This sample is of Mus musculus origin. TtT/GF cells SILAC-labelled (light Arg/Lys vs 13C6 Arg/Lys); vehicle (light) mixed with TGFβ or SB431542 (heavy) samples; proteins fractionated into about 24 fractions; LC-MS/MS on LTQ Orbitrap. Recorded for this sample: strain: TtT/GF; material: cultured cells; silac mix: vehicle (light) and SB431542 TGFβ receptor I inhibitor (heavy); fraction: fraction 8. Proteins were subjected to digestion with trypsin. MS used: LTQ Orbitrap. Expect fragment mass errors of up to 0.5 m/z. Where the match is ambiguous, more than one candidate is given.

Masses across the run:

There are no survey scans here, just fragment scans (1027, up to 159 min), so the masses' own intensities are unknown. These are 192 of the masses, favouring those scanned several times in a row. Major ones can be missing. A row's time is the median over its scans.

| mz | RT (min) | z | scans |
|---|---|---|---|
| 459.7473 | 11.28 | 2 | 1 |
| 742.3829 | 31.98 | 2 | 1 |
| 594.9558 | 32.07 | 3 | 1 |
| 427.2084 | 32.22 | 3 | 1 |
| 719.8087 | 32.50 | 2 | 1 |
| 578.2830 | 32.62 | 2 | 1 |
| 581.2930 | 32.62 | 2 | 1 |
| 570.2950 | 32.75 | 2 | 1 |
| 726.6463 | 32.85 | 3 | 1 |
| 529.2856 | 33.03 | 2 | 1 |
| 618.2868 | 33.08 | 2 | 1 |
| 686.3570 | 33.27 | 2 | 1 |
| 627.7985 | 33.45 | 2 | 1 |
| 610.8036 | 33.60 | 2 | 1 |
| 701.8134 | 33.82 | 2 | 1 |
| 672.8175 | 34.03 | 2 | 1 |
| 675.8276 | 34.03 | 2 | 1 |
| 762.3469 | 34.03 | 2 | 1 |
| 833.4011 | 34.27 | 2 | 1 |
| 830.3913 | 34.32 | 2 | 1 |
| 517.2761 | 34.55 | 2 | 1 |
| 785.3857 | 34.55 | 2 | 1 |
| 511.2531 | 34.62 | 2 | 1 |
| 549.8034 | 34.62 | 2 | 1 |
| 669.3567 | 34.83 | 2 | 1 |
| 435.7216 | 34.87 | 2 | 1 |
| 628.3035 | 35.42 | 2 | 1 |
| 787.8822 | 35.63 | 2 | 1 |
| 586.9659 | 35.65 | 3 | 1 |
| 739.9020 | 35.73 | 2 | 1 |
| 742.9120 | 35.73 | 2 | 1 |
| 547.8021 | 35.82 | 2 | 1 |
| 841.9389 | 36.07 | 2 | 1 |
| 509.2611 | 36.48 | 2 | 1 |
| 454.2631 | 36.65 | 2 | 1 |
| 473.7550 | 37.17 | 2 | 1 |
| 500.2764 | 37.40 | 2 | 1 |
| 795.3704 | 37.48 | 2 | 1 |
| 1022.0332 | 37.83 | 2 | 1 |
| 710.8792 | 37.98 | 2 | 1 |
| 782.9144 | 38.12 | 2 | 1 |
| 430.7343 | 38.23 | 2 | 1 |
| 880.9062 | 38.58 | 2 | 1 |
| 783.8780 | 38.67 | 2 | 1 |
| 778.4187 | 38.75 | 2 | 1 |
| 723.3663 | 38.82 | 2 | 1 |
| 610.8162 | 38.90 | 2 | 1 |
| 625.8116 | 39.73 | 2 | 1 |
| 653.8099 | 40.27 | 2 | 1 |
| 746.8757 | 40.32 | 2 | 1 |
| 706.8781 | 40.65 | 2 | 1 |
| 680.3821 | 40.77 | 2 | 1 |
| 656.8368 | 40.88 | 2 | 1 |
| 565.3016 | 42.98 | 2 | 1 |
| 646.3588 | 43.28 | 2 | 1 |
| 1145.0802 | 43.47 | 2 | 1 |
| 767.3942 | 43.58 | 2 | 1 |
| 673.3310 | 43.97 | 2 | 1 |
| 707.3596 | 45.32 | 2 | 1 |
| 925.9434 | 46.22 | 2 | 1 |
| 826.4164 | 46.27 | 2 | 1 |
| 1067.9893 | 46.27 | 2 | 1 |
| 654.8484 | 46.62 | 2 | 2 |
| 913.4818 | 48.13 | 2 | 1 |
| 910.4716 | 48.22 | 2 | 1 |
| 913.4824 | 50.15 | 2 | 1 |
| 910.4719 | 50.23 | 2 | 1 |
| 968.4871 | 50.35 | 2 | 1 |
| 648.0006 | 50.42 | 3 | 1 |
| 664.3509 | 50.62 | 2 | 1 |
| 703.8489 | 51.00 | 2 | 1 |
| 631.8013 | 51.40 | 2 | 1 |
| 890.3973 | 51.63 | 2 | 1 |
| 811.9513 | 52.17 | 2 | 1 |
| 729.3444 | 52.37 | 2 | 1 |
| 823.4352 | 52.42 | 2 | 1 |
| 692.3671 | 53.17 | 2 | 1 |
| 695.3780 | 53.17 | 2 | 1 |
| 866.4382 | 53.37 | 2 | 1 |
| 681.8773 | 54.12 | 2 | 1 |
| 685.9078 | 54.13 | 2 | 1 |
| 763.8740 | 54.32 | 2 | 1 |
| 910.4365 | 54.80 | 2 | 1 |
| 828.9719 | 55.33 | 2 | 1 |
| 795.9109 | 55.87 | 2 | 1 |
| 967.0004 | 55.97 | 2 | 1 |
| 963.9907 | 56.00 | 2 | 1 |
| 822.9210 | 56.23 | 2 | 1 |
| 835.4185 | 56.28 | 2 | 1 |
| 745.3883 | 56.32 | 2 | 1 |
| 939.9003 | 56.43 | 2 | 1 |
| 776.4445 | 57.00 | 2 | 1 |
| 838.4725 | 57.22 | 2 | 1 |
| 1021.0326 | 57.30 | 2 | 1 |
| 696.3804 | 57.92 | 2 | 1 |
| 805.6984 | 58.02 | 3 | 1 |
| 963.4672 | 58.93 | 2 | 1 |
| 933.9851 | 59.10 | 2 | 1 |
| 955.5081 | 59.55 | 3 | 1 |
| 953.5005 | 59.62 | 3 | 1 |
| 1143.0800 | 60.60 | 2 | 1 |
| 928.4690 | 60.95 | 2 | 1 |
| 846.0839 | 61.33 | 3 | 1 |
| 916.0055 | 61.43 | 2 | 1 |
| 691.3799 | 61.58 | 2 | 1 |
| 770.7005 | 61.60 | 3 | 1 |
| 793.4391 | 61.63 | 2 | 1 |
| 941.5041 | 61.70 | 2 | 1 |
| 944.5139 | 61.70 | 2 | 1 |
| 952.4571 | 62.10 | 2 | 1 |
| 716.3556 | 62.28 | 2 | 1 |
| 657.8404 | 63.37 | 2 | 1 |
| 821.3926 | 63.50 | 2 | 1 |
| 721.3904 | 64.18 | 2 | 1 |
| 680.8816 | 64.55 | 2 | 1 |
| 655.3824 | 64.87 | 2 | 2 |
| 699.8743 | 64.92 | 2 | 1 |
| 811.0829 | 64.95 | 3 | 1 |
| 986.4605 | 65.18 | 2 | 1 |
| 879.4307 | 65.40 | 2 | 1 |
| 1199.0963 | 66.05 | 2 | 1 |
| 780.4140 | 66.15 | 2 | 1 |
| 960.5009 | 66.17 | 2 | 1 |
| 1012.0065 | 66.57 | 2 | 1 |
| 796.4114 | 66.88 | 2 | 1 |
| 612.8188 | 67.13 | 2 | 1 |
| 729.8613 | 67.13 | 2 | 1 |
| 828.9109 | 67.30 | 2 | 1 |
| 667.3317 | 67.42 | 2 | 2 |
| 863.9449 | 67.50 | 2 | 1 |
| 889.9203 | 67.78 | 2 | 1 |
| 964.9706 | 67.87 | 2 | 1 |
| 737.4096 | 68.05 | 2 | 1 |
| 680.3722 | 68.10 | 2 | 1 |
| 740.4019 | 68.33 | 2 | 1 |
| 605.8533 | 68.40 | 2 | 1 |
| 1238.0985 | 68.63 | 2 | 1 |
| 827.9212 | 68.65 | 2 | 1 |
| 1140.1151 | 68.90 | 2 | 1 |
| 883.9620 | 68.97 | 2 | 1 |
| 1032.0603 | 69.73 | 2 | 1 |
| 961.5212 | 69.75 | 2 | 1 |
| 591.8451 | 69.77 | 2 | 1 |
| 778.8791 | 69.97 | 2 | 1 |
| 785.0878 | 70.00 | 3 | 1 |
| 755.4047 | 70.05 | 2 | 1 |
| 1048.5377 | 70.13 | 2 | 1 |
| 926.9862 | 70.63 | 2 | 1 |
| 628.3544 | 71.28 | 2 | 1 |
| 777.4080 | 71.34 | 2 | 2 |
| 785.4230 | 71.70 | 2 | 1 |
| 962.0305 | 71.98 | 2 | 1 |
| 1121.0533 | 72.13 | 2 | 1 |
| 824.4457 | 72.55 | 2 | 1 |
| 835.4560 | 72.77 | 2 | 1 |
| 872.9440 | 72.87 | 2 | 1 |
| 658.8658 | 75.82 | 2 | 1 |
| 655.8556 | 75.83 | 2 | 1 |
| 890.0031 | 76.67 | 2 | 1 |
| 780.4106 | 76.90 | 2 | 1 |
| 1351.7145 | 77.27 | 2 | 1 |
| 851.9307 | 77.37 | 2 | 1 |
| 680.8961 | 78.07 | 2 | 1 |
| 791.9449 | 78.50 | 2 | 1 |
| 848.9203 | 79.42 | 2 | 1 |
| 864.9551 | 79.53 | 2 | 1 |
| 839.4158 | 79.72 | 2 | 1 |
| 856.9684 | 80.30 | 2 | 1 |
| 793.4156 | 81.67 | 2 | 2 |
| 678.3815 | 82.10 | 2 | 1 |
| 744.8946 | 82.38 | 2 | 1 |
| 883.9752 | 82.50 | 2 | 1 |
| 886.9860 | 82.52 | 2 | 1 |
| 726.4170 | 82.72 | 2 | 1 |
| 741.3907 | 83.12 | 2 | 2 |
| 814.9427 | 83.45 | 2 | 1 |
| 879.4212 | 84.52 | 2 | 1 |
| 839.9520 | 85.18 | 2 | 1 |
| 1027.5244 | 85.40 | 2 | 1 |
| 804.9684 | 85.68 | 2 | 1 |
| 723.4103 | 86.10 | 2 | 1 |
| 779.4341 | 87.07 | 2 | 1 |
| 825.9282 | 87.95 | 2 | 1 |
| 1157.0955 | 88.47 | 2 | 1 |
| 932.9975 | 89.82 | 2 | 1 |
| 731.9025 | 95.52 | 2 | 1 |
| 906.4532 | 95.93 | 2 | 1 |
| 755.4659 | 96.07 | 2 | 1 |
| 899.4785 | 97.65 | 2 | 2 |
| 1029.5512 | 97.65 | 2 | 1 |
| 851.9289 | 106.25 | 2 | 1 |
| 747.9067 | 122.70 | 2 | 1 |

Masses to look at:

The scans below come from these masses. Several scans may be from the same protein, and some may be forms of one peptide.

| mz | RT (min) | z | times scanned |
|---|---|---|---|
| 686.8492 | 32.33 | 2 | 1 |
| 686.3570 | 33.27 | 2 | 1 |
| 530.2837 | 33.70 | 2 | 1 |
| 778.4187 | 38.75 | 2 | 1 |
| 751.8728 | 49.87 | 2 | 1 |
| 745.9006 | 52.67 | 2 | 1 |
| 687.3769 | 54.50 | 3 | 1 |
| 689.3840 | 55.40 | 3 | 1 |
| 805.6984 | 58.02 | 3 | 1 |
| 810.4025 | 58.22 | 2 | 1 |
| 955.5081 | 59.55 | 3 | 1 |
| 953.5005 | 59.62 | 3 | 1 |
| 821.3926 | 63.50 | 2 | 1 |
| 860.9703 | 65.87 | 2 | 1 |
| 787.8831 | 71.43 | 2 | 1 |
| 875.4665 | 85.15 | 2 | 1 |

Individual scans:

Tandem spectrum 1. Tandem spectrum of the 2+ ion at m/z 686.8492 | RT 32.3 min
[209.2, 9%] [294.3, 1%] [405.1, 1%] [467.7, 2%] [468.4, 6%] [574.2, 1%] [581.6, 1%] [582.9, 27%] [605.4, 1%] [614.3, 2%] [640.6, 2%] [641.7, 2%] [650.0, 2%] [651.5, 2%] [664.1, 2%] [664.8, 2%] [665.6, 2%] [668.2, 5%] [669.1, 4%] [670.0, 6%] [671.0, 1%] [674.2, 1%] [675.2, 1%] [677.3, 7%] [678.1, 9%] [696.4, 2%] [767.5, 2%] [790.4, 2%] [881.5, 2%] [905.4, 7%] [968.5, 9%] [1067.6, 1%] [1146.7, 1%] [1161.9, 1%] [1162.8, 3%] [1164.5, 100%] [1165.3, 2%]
Suggested sequence: AHPVSNAIDGTER(+6.02)
Estimated confidence: confident, 99%
Identified fragments: b2 209.2; y4 468.4; y11^2 582.9; b7 677.3; precursor-H2O^2 678.1; y7 767.5; b9 905.4; y9 968.5; y11 1164.5

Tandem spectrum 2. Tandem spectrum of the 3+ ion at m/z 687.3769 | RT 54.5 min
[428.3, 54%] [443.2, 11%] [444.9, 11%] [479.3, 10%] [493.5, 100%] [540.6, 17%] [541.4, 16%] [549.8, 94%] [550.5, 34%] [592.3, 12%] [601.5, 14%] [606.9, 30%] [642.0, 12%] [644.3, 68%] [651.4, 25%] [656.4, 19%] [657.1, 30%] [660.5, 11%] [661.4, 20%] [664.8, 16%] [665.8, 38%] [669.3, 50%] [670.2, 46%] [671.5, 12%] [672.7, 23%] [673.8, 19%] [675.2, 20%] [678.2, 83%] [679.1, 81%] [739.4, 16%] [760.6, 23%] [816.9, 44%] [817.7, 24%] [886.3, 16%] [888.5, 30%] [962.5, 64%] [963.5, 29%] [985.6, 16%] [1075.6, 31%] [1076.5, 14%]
Suggested sequence: LEGHELPADLPPHLIPPSK
Estimated confidence: probable, 90%
Identified fragments: y4 428.3; y8^2 444.9; y9^2 493.5; y5 541.4; y10^2 549.8; y17^3 606.9; a6 651.4; b6-H2O 661.4; b14^2 760.6; b15^2 816.9; y8 888.5; b9 962.5; b9 iso1 963.5; y9 985.6; b10 1075.6; b10 iso1 1076.5

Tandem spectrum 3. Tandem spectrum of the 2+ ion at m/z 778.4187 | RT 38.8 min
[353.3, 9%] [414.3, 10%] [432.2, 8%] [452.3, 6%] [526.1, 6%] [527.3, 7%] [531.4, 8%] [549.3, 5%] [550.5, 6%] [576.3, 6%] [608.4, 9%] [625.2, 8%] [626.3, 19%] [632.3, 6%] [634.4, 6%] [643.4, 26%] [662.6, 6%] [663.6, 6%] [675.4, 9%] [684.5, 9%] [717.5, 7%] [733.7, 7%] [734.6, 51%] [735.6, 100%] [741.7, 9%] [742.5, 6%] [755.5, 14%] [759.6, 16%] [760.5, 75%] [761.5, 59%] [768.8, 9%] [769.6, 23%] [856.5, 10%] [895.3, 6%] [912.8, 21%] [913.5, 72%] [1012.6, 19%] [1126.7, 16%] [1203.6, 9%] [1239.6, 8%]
Suggested sequence: TSQLNVGTSTDVSLK(+6.02)
Estimated confidence: confident, 99%
Identified fragments: y3 353.3; y4 452.3; b5-NH3 527.3; y5-H2O 549.3; y5-NH3 550.5; b6-H2O 625.2; b6-NH3 626.3; b6 643.4; y13-H2O^2 675.4; y13^2 684.5; y7 755.5; precursor-H2O^2 769.6; y8 856.5; y9 913.5; y10 1012.6; y11 1126.7; b12 1203.6; y12 1239.6

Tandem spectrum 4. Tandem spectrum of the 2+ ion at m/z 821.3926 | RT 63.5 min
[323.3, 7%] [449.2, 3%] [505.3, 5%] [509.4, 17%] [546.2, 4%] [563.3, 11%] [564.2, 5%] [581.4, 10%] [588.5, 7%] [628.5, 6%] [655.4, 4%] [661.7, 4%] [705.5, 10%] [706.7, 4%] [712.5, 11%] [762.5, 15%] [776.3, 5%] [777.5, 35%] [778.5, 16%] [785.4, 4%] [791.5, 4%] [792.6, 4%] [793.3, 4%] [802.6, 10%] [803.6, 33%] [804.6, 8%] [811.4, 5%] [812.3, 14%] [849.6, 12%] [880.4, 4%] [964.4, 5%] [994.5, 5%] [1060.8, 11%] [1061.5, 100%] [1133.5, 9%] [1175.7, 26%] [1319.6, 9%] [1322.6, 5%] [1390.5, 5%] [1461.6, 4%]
Suggested sequence: SMTFNPDSGPVWAAR(+6.02)
Estimated confidence: confident, 99%
Identified fragments: y3 323.3; b4-H2O 449.2; y4 509.4; b5-H2O 563.3; b5 581.4; y11^2 588.5; y6 705.5; y6 iso1 706.7; y13^2 712.5; y7 762.5; b7-NH3 776.3; y14^2 777.5; b7 793.3; precursor-H2O^2 812.3; y8 849.6; b8 880.4; y9 964.4; y10 1061.5; b11 1133.5; y11 1175.7; b12 1319.6; y12 1322.6; b13 1390.5; b14 1461.6

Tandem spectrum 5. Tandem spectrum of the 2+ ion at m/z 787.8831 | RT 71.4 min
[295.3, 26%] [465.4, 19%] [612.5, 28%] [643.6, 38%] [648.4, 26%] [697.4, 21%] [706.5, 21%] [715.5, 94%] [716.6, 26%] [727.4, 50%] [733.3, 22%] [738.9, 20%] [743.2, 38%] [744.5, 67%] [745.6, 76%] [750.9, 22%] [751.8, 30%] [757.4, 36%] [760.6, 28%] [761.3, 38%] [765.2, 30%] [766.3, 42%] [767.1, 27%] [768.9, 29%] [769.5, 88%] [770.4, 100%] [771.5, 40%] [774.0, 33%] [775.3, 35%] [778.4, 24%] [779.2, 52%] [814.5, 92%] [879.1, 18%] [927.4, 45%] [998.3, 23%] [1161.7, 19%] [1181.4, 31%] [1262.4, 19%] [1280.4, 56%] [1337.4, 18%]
Suggested sequence: SYYYAISDFAVGGR(+6.02)
Estimated confidence: confident, 99%
Identified fragments: y3 295.3; y5 465.4; y6 612.5; b5 648.4; y7 727.4; a6 733.3; b6-H2O 743.2; y13^2 744.5; b6 761.3; precursor-H2O^2 779.2; y8 814.5; y9 927.4; y10 998.3; y11 1161.7; b10 1181.4; b11-H2O 1262.4; b11 1280.4; b12 1337.4

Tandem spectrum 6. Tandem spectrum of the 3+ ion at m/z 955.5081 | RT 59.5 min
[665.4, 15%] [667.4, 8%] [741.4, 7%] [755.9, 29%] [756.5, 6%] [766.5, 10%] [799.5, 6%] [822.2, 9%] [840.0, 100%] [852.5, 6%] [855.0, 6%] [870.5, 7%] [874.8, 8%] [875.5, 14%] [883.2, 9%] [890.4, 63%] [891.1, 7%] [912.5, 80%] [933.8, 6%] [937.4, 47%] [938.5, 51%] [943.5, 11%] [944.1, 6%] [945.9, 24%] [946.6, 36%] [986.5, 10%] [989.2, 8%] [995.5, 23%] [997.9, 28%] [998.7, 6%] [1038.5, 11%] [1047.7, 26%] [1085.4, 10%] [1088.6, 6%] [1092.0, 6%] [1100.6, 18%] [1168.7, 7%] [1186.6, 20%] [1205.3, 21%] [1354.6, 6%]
Suggested sequence: LSAAISEVVSQTPAPSTHAAAPLPGTEQK(+6.02)
Estimated confidence: probable, 90%
Identified fragments: y6 665.4; y15^2 755.9; y17^2 840.0; b9-H2O 852.5; b9 870.5; y8 875.5; y18^2 890.4; y9 946.6; b21-H2O^2 986.5; y20-H2O^2 989.2; b21^2 995.5; y20^2 997.9; y21^2 1047.7; b11 1085.4; y11 1088.6; b23^2 1100.6; b12 1186.6; y24^2 1205.3; b14 1354.6

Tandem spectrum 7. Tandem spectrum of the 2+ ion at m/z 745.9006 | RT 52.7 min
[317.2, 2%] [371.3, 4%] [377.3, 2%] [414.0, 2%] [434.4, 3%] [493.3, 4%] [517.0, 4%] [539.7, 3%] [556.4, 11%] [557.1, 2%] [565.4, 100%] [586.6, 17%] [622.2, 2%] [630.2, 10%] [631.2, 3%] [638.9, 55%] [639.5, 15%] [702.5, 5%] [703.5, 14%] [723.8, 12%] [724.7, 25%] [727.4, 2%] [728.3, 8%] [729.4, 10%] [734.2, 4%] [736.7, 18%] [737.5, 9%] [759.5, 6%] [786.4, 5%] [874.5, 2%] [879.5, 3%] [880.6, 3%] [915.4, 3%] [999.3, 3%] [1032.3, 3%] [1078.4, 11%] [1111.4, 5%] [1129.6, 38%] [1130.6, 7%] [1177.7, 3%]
Suggested sequence: TLFPGTDHIDQLK(+6.02)
Estimated confidence: confident, 99%
Identified fragments: y3-NH3 377.3; y9^2 517.0; y10-H2O^2 556.4; y10^2 565.4; y5 622.2; y11^2 638.9; precursor-H2O^2 736.7; y6 759.5; y7 874.5; y10 1129.6; y10 iso1 1130.6

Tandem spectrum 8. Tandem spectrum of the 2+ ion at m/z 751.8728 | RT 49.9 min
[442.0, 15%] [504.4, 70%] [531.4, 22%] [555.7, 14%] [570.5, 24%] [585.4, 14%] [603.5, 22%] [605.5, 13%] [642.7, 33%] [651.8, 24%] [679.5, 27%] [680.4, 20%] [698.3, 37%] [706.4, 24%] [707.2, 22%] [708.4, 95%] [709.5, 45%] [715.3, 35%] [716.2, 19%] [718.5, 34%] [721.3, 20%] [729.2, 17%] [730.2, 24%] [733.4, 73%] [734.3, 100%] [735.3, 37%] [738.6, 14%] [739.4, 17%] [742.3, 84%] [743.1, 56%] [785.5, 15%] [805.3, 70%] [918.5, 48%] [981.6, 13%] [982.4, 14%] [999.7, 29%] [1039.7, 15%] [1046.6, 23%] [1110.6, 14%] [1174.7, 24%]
Suggested sequence: SLQQQLSDVC(+57.02)YR(+6.02)
Estimated confidence: confident, 99%
Identified fragments: y3 504.4; b5 585.4; y4 603.5; y11^2 708.4; y5 718.5; b7 785.5; y6 805.3; y7 918.5; b9-H2O 981.6; b9 999.7; y8 1046.6; y9 1174.7

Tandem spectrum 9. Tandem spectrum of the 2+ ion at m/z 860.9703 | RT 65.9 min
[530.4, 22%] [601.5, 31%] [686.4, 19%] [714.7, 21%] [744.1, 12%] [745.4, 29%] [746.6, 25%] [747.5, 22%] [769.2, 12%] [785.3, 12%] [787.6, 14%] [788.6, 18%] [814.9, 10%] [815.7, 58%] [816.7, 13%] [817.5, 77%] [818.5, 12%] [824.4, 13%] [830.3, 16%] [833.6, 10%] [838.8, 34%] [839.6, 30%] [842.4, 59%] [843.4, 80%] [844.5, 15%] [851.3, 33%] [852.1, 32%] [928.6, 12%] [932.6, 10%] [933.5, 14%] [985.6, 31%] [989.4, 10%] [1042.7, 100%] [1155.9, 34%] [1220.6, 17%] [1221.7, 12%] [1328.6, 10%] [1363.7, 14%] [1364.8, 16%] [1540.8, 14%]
Suggested sequence: FSDSEIGGITIAHVIR(+6.02)
Estimated confidence: confident, 99%
Identified fragments: y4 530.4; y5 601.5; y13^2 686.4; y6 714.7; y14^2 744.1; y15^2 787.6; y7 815.7; y7 iso1 816.7; y8 928.6; y9 985.6; y10 1042.7; y11 1155.9; b13 1328.6; b15 1540.8

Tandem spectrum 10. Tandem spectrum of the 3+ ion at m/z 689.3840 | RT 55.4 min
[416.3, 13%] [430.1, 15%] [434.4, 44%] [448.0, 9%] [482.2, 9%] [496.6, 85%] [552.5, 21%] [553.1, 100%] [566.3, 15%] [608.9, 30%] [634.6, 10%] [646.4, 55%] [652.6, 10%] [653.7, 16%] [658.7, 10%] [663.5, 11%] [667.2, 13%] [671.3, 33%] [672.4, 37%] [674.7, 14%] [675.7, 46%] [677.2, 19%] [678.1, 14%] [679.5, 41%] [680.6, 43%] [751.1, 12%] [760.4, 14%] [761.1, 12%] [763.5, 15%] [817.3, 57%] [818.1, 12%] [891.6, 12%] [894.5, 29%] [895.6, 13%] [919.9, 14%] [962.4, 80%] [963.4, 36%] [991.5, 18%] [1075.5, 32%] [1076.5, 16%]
Against scan 2, the neutral mass is about 6.02 Da heavier. Recurring here: that scan's b9, b10, b14^2 and b15^2. Moved by the same mass, divided by the ion's charge: scan 2's y4 to 434.4, y8 to 894.5, y8^2 to 448.0, y9 to 991.5, y9^2 to 496.6.
Suggested sequence: LEGHELPADLPPHLIPPSK(+6.02)
Estimated confidence: probable, 90%
Identified fragments: y4-H2O 416.3; y4 434.4; y8^2 448.0; b9^2 482.2; y9^2 496.6; y10^2 553.1; b5 566.3; y17^3 608.9; b6 679.5; y14^2 751.1; b14^2 760.4; b15^2 817.3; y8 894.5; y8 iso1 895.6; b9 962.4; b9 iso1 963.4; y9 991.5; b10 1075.5; b10 iso1 1076.5

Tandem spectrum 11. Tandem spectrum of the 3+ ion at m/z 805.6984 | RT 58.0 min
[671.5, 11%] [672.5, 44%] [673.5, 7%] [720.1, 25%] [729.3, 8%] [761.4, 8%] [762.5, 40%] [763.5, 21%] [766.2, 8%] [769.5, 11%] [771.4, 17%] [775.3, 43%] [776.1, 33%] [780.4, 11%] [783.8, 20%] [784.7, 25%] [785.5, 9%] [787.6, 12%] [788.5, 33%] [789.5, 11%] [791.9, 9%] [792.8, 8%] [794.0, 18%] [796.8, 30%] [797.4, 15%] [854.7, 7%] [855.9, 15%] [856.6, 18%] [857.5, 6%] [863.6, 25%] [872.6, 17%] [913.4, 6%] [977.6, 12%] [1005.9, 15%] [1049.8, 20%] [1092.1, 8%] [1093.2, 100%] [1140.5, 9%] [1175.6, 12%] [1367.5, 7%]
Suggested sequence: TESSGGWQNHDC(+57.02)SIALPYVC(+57.02)K(+6.02)
Estimated confidence: probable, 90%
Identified fragments: y5 672.5; y5 iso1 673.5; y19^3 729.3; b14-H2O^2 771.4; b14^2 780.4; y13^2 791.9; y14^2 855.9; y7 856.6; y7 iso1 857.5; b16-H2O^2 863.6; b16^2 872.6; y16^2 977.6; y17^2 1005.9; y18^2 1049.8; y19^2 1093.2

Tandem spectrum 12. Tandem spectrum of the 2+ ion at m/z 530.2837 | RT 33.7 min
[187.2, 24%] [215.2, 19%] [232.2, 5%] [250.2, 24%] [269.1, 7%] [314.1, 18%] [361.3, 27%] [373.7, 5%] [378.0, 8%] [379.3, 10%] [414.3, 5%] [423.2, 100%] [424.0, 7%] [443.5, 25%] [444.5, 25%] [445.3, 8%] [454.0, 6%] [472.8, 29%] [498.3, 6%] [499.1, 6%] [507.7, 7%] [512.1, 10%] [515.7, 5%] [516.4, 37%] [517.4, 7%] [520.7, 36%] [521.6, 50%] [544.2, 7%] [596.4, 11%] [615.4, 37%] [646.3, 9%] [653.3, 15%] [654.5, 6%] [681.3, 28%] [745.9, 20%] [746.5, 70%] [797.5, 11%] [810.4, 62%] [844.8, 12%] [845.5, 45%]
Suggested sequence: DVVMVHEPK(+6.02)
Estimated confidence: confident, 99%
Identified fragments: a2 187.2; b2 215.2; y2-H2O 232.2; y2 250.2; b3 314.1; y3-H2O 361.3; y6^2 373.7; y3 379.3; y7-H2O^2 414.3; y7^2 423.2; y8^2 472.8; y4-H2O 498.3; y4 516.4; y4 iso1 517.4; precursor-H2O^2 521.6; b5 544.2; y5 615.4; a6 653.3; b6 681.3; y6 746.5; b7 810.4; y7 845.5

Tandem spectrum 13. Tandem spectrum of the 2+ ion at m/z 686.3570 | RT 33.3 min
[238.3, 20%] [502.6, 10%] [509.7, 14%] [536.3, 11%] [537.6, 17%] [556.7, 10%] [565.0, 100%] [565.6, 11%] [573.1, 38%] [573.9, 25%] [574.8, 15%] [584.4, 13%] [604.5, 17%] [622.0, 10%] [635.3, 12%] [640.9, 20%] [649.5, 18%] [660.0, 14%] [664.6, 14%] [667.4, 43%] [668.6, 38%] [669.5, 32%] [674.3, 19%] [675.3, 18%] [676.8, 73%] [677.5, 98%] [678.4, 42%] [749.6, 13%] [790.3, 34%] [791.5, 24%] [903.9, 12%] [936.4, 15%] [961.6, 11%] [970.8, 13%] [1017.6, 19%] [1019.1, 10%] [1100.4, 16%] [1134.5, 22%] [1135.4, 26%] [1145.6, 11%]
Suggested sequence: LIQNLDANHDGR(+6.02)
Estimated confidence: confident, 99%
Identified fragments: y2 238.3; y10^2 573.1; y5 604.5; precursor-H2O^2 677.5; y7 790.3; y9 1017.6; b10 1134.5; y10 1145.6

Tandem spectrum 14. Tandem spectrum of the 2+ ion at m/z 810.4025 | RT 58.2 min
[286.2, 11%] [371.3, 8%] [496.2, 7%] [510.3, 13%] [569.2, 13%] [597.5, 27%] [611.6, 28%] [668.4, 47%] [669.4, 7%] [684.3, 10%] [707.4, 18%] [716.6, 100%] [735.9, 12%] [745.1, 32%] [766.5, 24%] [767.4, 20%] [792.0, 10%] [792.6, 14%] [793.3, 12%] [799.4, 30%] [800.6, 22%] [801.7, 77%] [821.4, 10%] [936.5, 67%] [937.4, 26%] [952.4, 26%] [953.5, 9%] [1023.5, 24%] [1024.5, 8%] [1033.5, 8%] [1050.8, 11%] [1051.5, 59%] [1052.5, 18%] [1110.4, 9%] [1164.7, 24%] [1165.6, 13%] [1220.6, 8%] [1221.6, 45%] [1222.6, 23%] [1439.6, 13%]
Suggested sequence: MGPLGLDHMASSIER(+6.02)
Estimated confidence: confident, 99%
Identified fragments: b3 286.2; a4 371.3; y4 510.3; b6 569.2; y5 597.5; y11^2 611.6; y6 668.4; y6 iso1 669.4; b7 684.3; y13-H2O^2 707.4; y13^2 716.6; y14-H2O^2 735.9; y14^2 745.1; y7 799.4; precursor-H2O^2 801.7; b8 821.4; y8 936.5; y8 iso1 937.4; b9 952.4; b9 iso1 953.5; b10 1023.5; b10 iso1 1024.5; y9-H2O 1033.5; y9 1051.5; y9 iso1 1052.5; b11 1110.4; y10 1164.7; y10 iso1 1165.6; y11 1221.6; y11 iso1 1222.6; b14 1439.6

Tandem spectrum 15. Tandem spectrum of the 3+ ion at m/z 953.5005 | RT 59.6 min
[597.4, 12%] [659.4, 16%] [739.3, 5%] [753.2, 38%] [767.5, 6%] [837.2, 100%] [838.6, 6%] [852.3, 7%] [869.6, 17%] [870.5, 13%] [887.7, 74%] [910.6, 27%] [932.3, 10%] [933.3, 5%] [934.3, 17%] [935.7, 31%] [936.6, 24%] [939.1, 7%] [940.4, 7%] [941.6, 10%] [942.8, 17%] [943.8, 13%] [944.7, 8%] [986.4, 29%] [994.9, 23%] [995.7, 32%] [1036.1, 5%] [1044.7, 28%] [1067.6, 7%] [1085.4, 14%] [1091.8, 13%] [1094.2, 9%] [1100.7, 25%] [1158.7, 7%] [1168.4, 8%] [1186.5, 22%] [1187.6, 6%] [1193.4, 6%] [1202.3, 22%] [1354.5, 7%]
Against scan 6, this peptide measures about 6.02 Da lighter. Recurring here: scan 6's b12, b14, b21^2 and b23^2. Shifted by that mass, divided by the ion's charge: that scan's y6 to 659.4, y8 to 869.6, y9 to 940.4, y15^2 to 753.2, y17^2 to 837.2.
Suggested sequence: LSAAISEVVSQTPAPSTHAAAPLPGTEQK
Estimated confidence: probable, 90%
Identified fragments: y6 659.4; y15^2 753.2; y17^2 837.2; y8 869.6; y18^2 887.7; y9 940.4; y20^2 994.9; b21^2 995.7; y21^2 1044.7; b11-H2O 1067.6; b11 or y22-H2O^2 1085.4; b23-H2O^2 1091.8; y22^2 1094.2; b23^2 1100.7; b12 1186.5; b12 iso1 1187.6; y24^2 1202.3; b14 1354.5

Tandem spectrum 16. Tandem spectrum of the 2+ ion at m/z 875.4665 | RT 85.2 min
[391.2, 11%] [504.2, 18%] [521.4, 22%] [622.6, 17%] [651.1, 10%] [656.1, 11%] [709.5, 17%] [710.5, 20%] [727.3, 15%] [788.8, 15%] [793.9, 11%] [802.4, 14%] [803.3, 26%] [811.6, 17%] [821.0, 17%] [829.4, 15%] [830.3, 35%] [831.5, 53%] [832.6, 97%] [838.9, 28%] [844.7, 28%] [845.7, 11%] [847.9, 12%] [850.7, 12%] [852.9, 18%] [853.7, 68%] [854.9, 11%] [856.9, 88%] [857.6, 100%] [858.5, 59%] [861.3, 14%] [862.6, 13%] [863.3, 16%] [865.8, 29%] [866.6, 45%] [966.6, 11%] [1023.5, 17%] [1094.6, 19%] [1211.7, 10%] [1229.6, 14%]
Suggested sequence: NLEWIAGGTWTPSALK(+6.02)
Estimated confidence: probable, 85%
Identified fragments: y5 521.4; y6 622.6; b5 656.1; b6-H2O 709.5; b6-NH3 710.5; b6 727.3; precursor-H2O^2 866.6; y9 966.6; y10 1023.5; y11 1094.6; b11-H2O 1211.7; b11 1229.6

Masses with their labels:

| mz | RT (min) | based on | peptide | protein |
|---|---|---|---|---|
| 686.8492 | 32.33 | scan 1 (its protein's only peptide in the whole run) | AHPVSNAIDGTER(+6.02) | Lama5 (rests on one peptide) |
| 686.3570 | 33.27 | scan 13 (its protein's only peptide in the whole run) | LIQNLDANHDGR(+6.02) | S100a16 (rests on one peptide) |
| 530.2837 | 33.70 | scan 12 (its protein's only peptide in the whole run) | DVVMVHEPK(+6.02) | Kif2a (rests on one peptide) |
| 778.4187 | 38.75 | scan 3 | TSQLNVGTSTDVSLK(+6.02) | Flnc |
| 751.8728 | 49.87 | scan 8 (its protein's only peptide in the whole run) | SLQQQLSDVC(+57.02)YR(+6.02) | Sestd1 (rests on one peptide) |
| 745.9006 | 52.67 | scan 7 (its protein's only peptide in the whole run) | TLFPGTDHIDQLK(+6.02) | Mapk14 (rests on one peptide) |
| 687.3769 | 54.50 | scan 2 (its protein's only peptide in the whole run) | LEGHELPADLPPHLIPPSK | Ehd1 (rests on one peptide) |
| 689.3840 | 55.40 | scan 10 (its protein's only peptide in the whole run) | LEGHELPADLPPHLIPPSK(+6.02) | Ehd1 (rests on one peptide) |
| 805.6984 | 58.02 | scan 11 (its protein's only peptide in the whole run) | TESSGGWQNHDC(+57.02)SIALPYVC(+57.02)K(+6.02) | Mrc2 (rests on one peptide) |
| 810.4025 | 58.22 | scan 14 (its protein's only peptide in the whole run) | MGPLGLDHMASSIER(+6.02) | Hnrnpm (rests on one peptide) |
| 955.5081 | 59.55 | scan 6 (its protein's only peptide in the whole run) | LSAAISEVVSQTPAPSTHAAAPLPGTEQK(+6.02) | Cast (rests on one peptide) |
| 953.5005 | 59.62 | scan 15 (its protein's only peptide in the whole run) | LSAAISEVVSQTPAPSTHAAAPLPGTEQK | Cast (rests on one peptide) |
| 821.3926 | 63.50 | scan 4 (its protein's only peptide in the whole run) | SMTFNPDSGPVWAAR(+6.02) | Cyp1a2 (or a close relative) (rests on one peptide) |
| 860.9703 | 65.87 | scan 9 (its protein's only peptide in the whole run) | FSDSEIGGITIAHVIR(+6.02) | Stat6 (rests on one peptide) |
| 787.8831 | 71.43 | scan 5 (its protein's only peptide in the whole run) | SYYYAISDFAVGGR(+6.02) | Lamc1 (rests on one peptide) |
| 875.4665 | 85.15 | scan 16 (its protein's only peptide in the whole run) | NLEWIAGGTWTPSALK(+6.02) | Col6a2 (rests on one peptide) |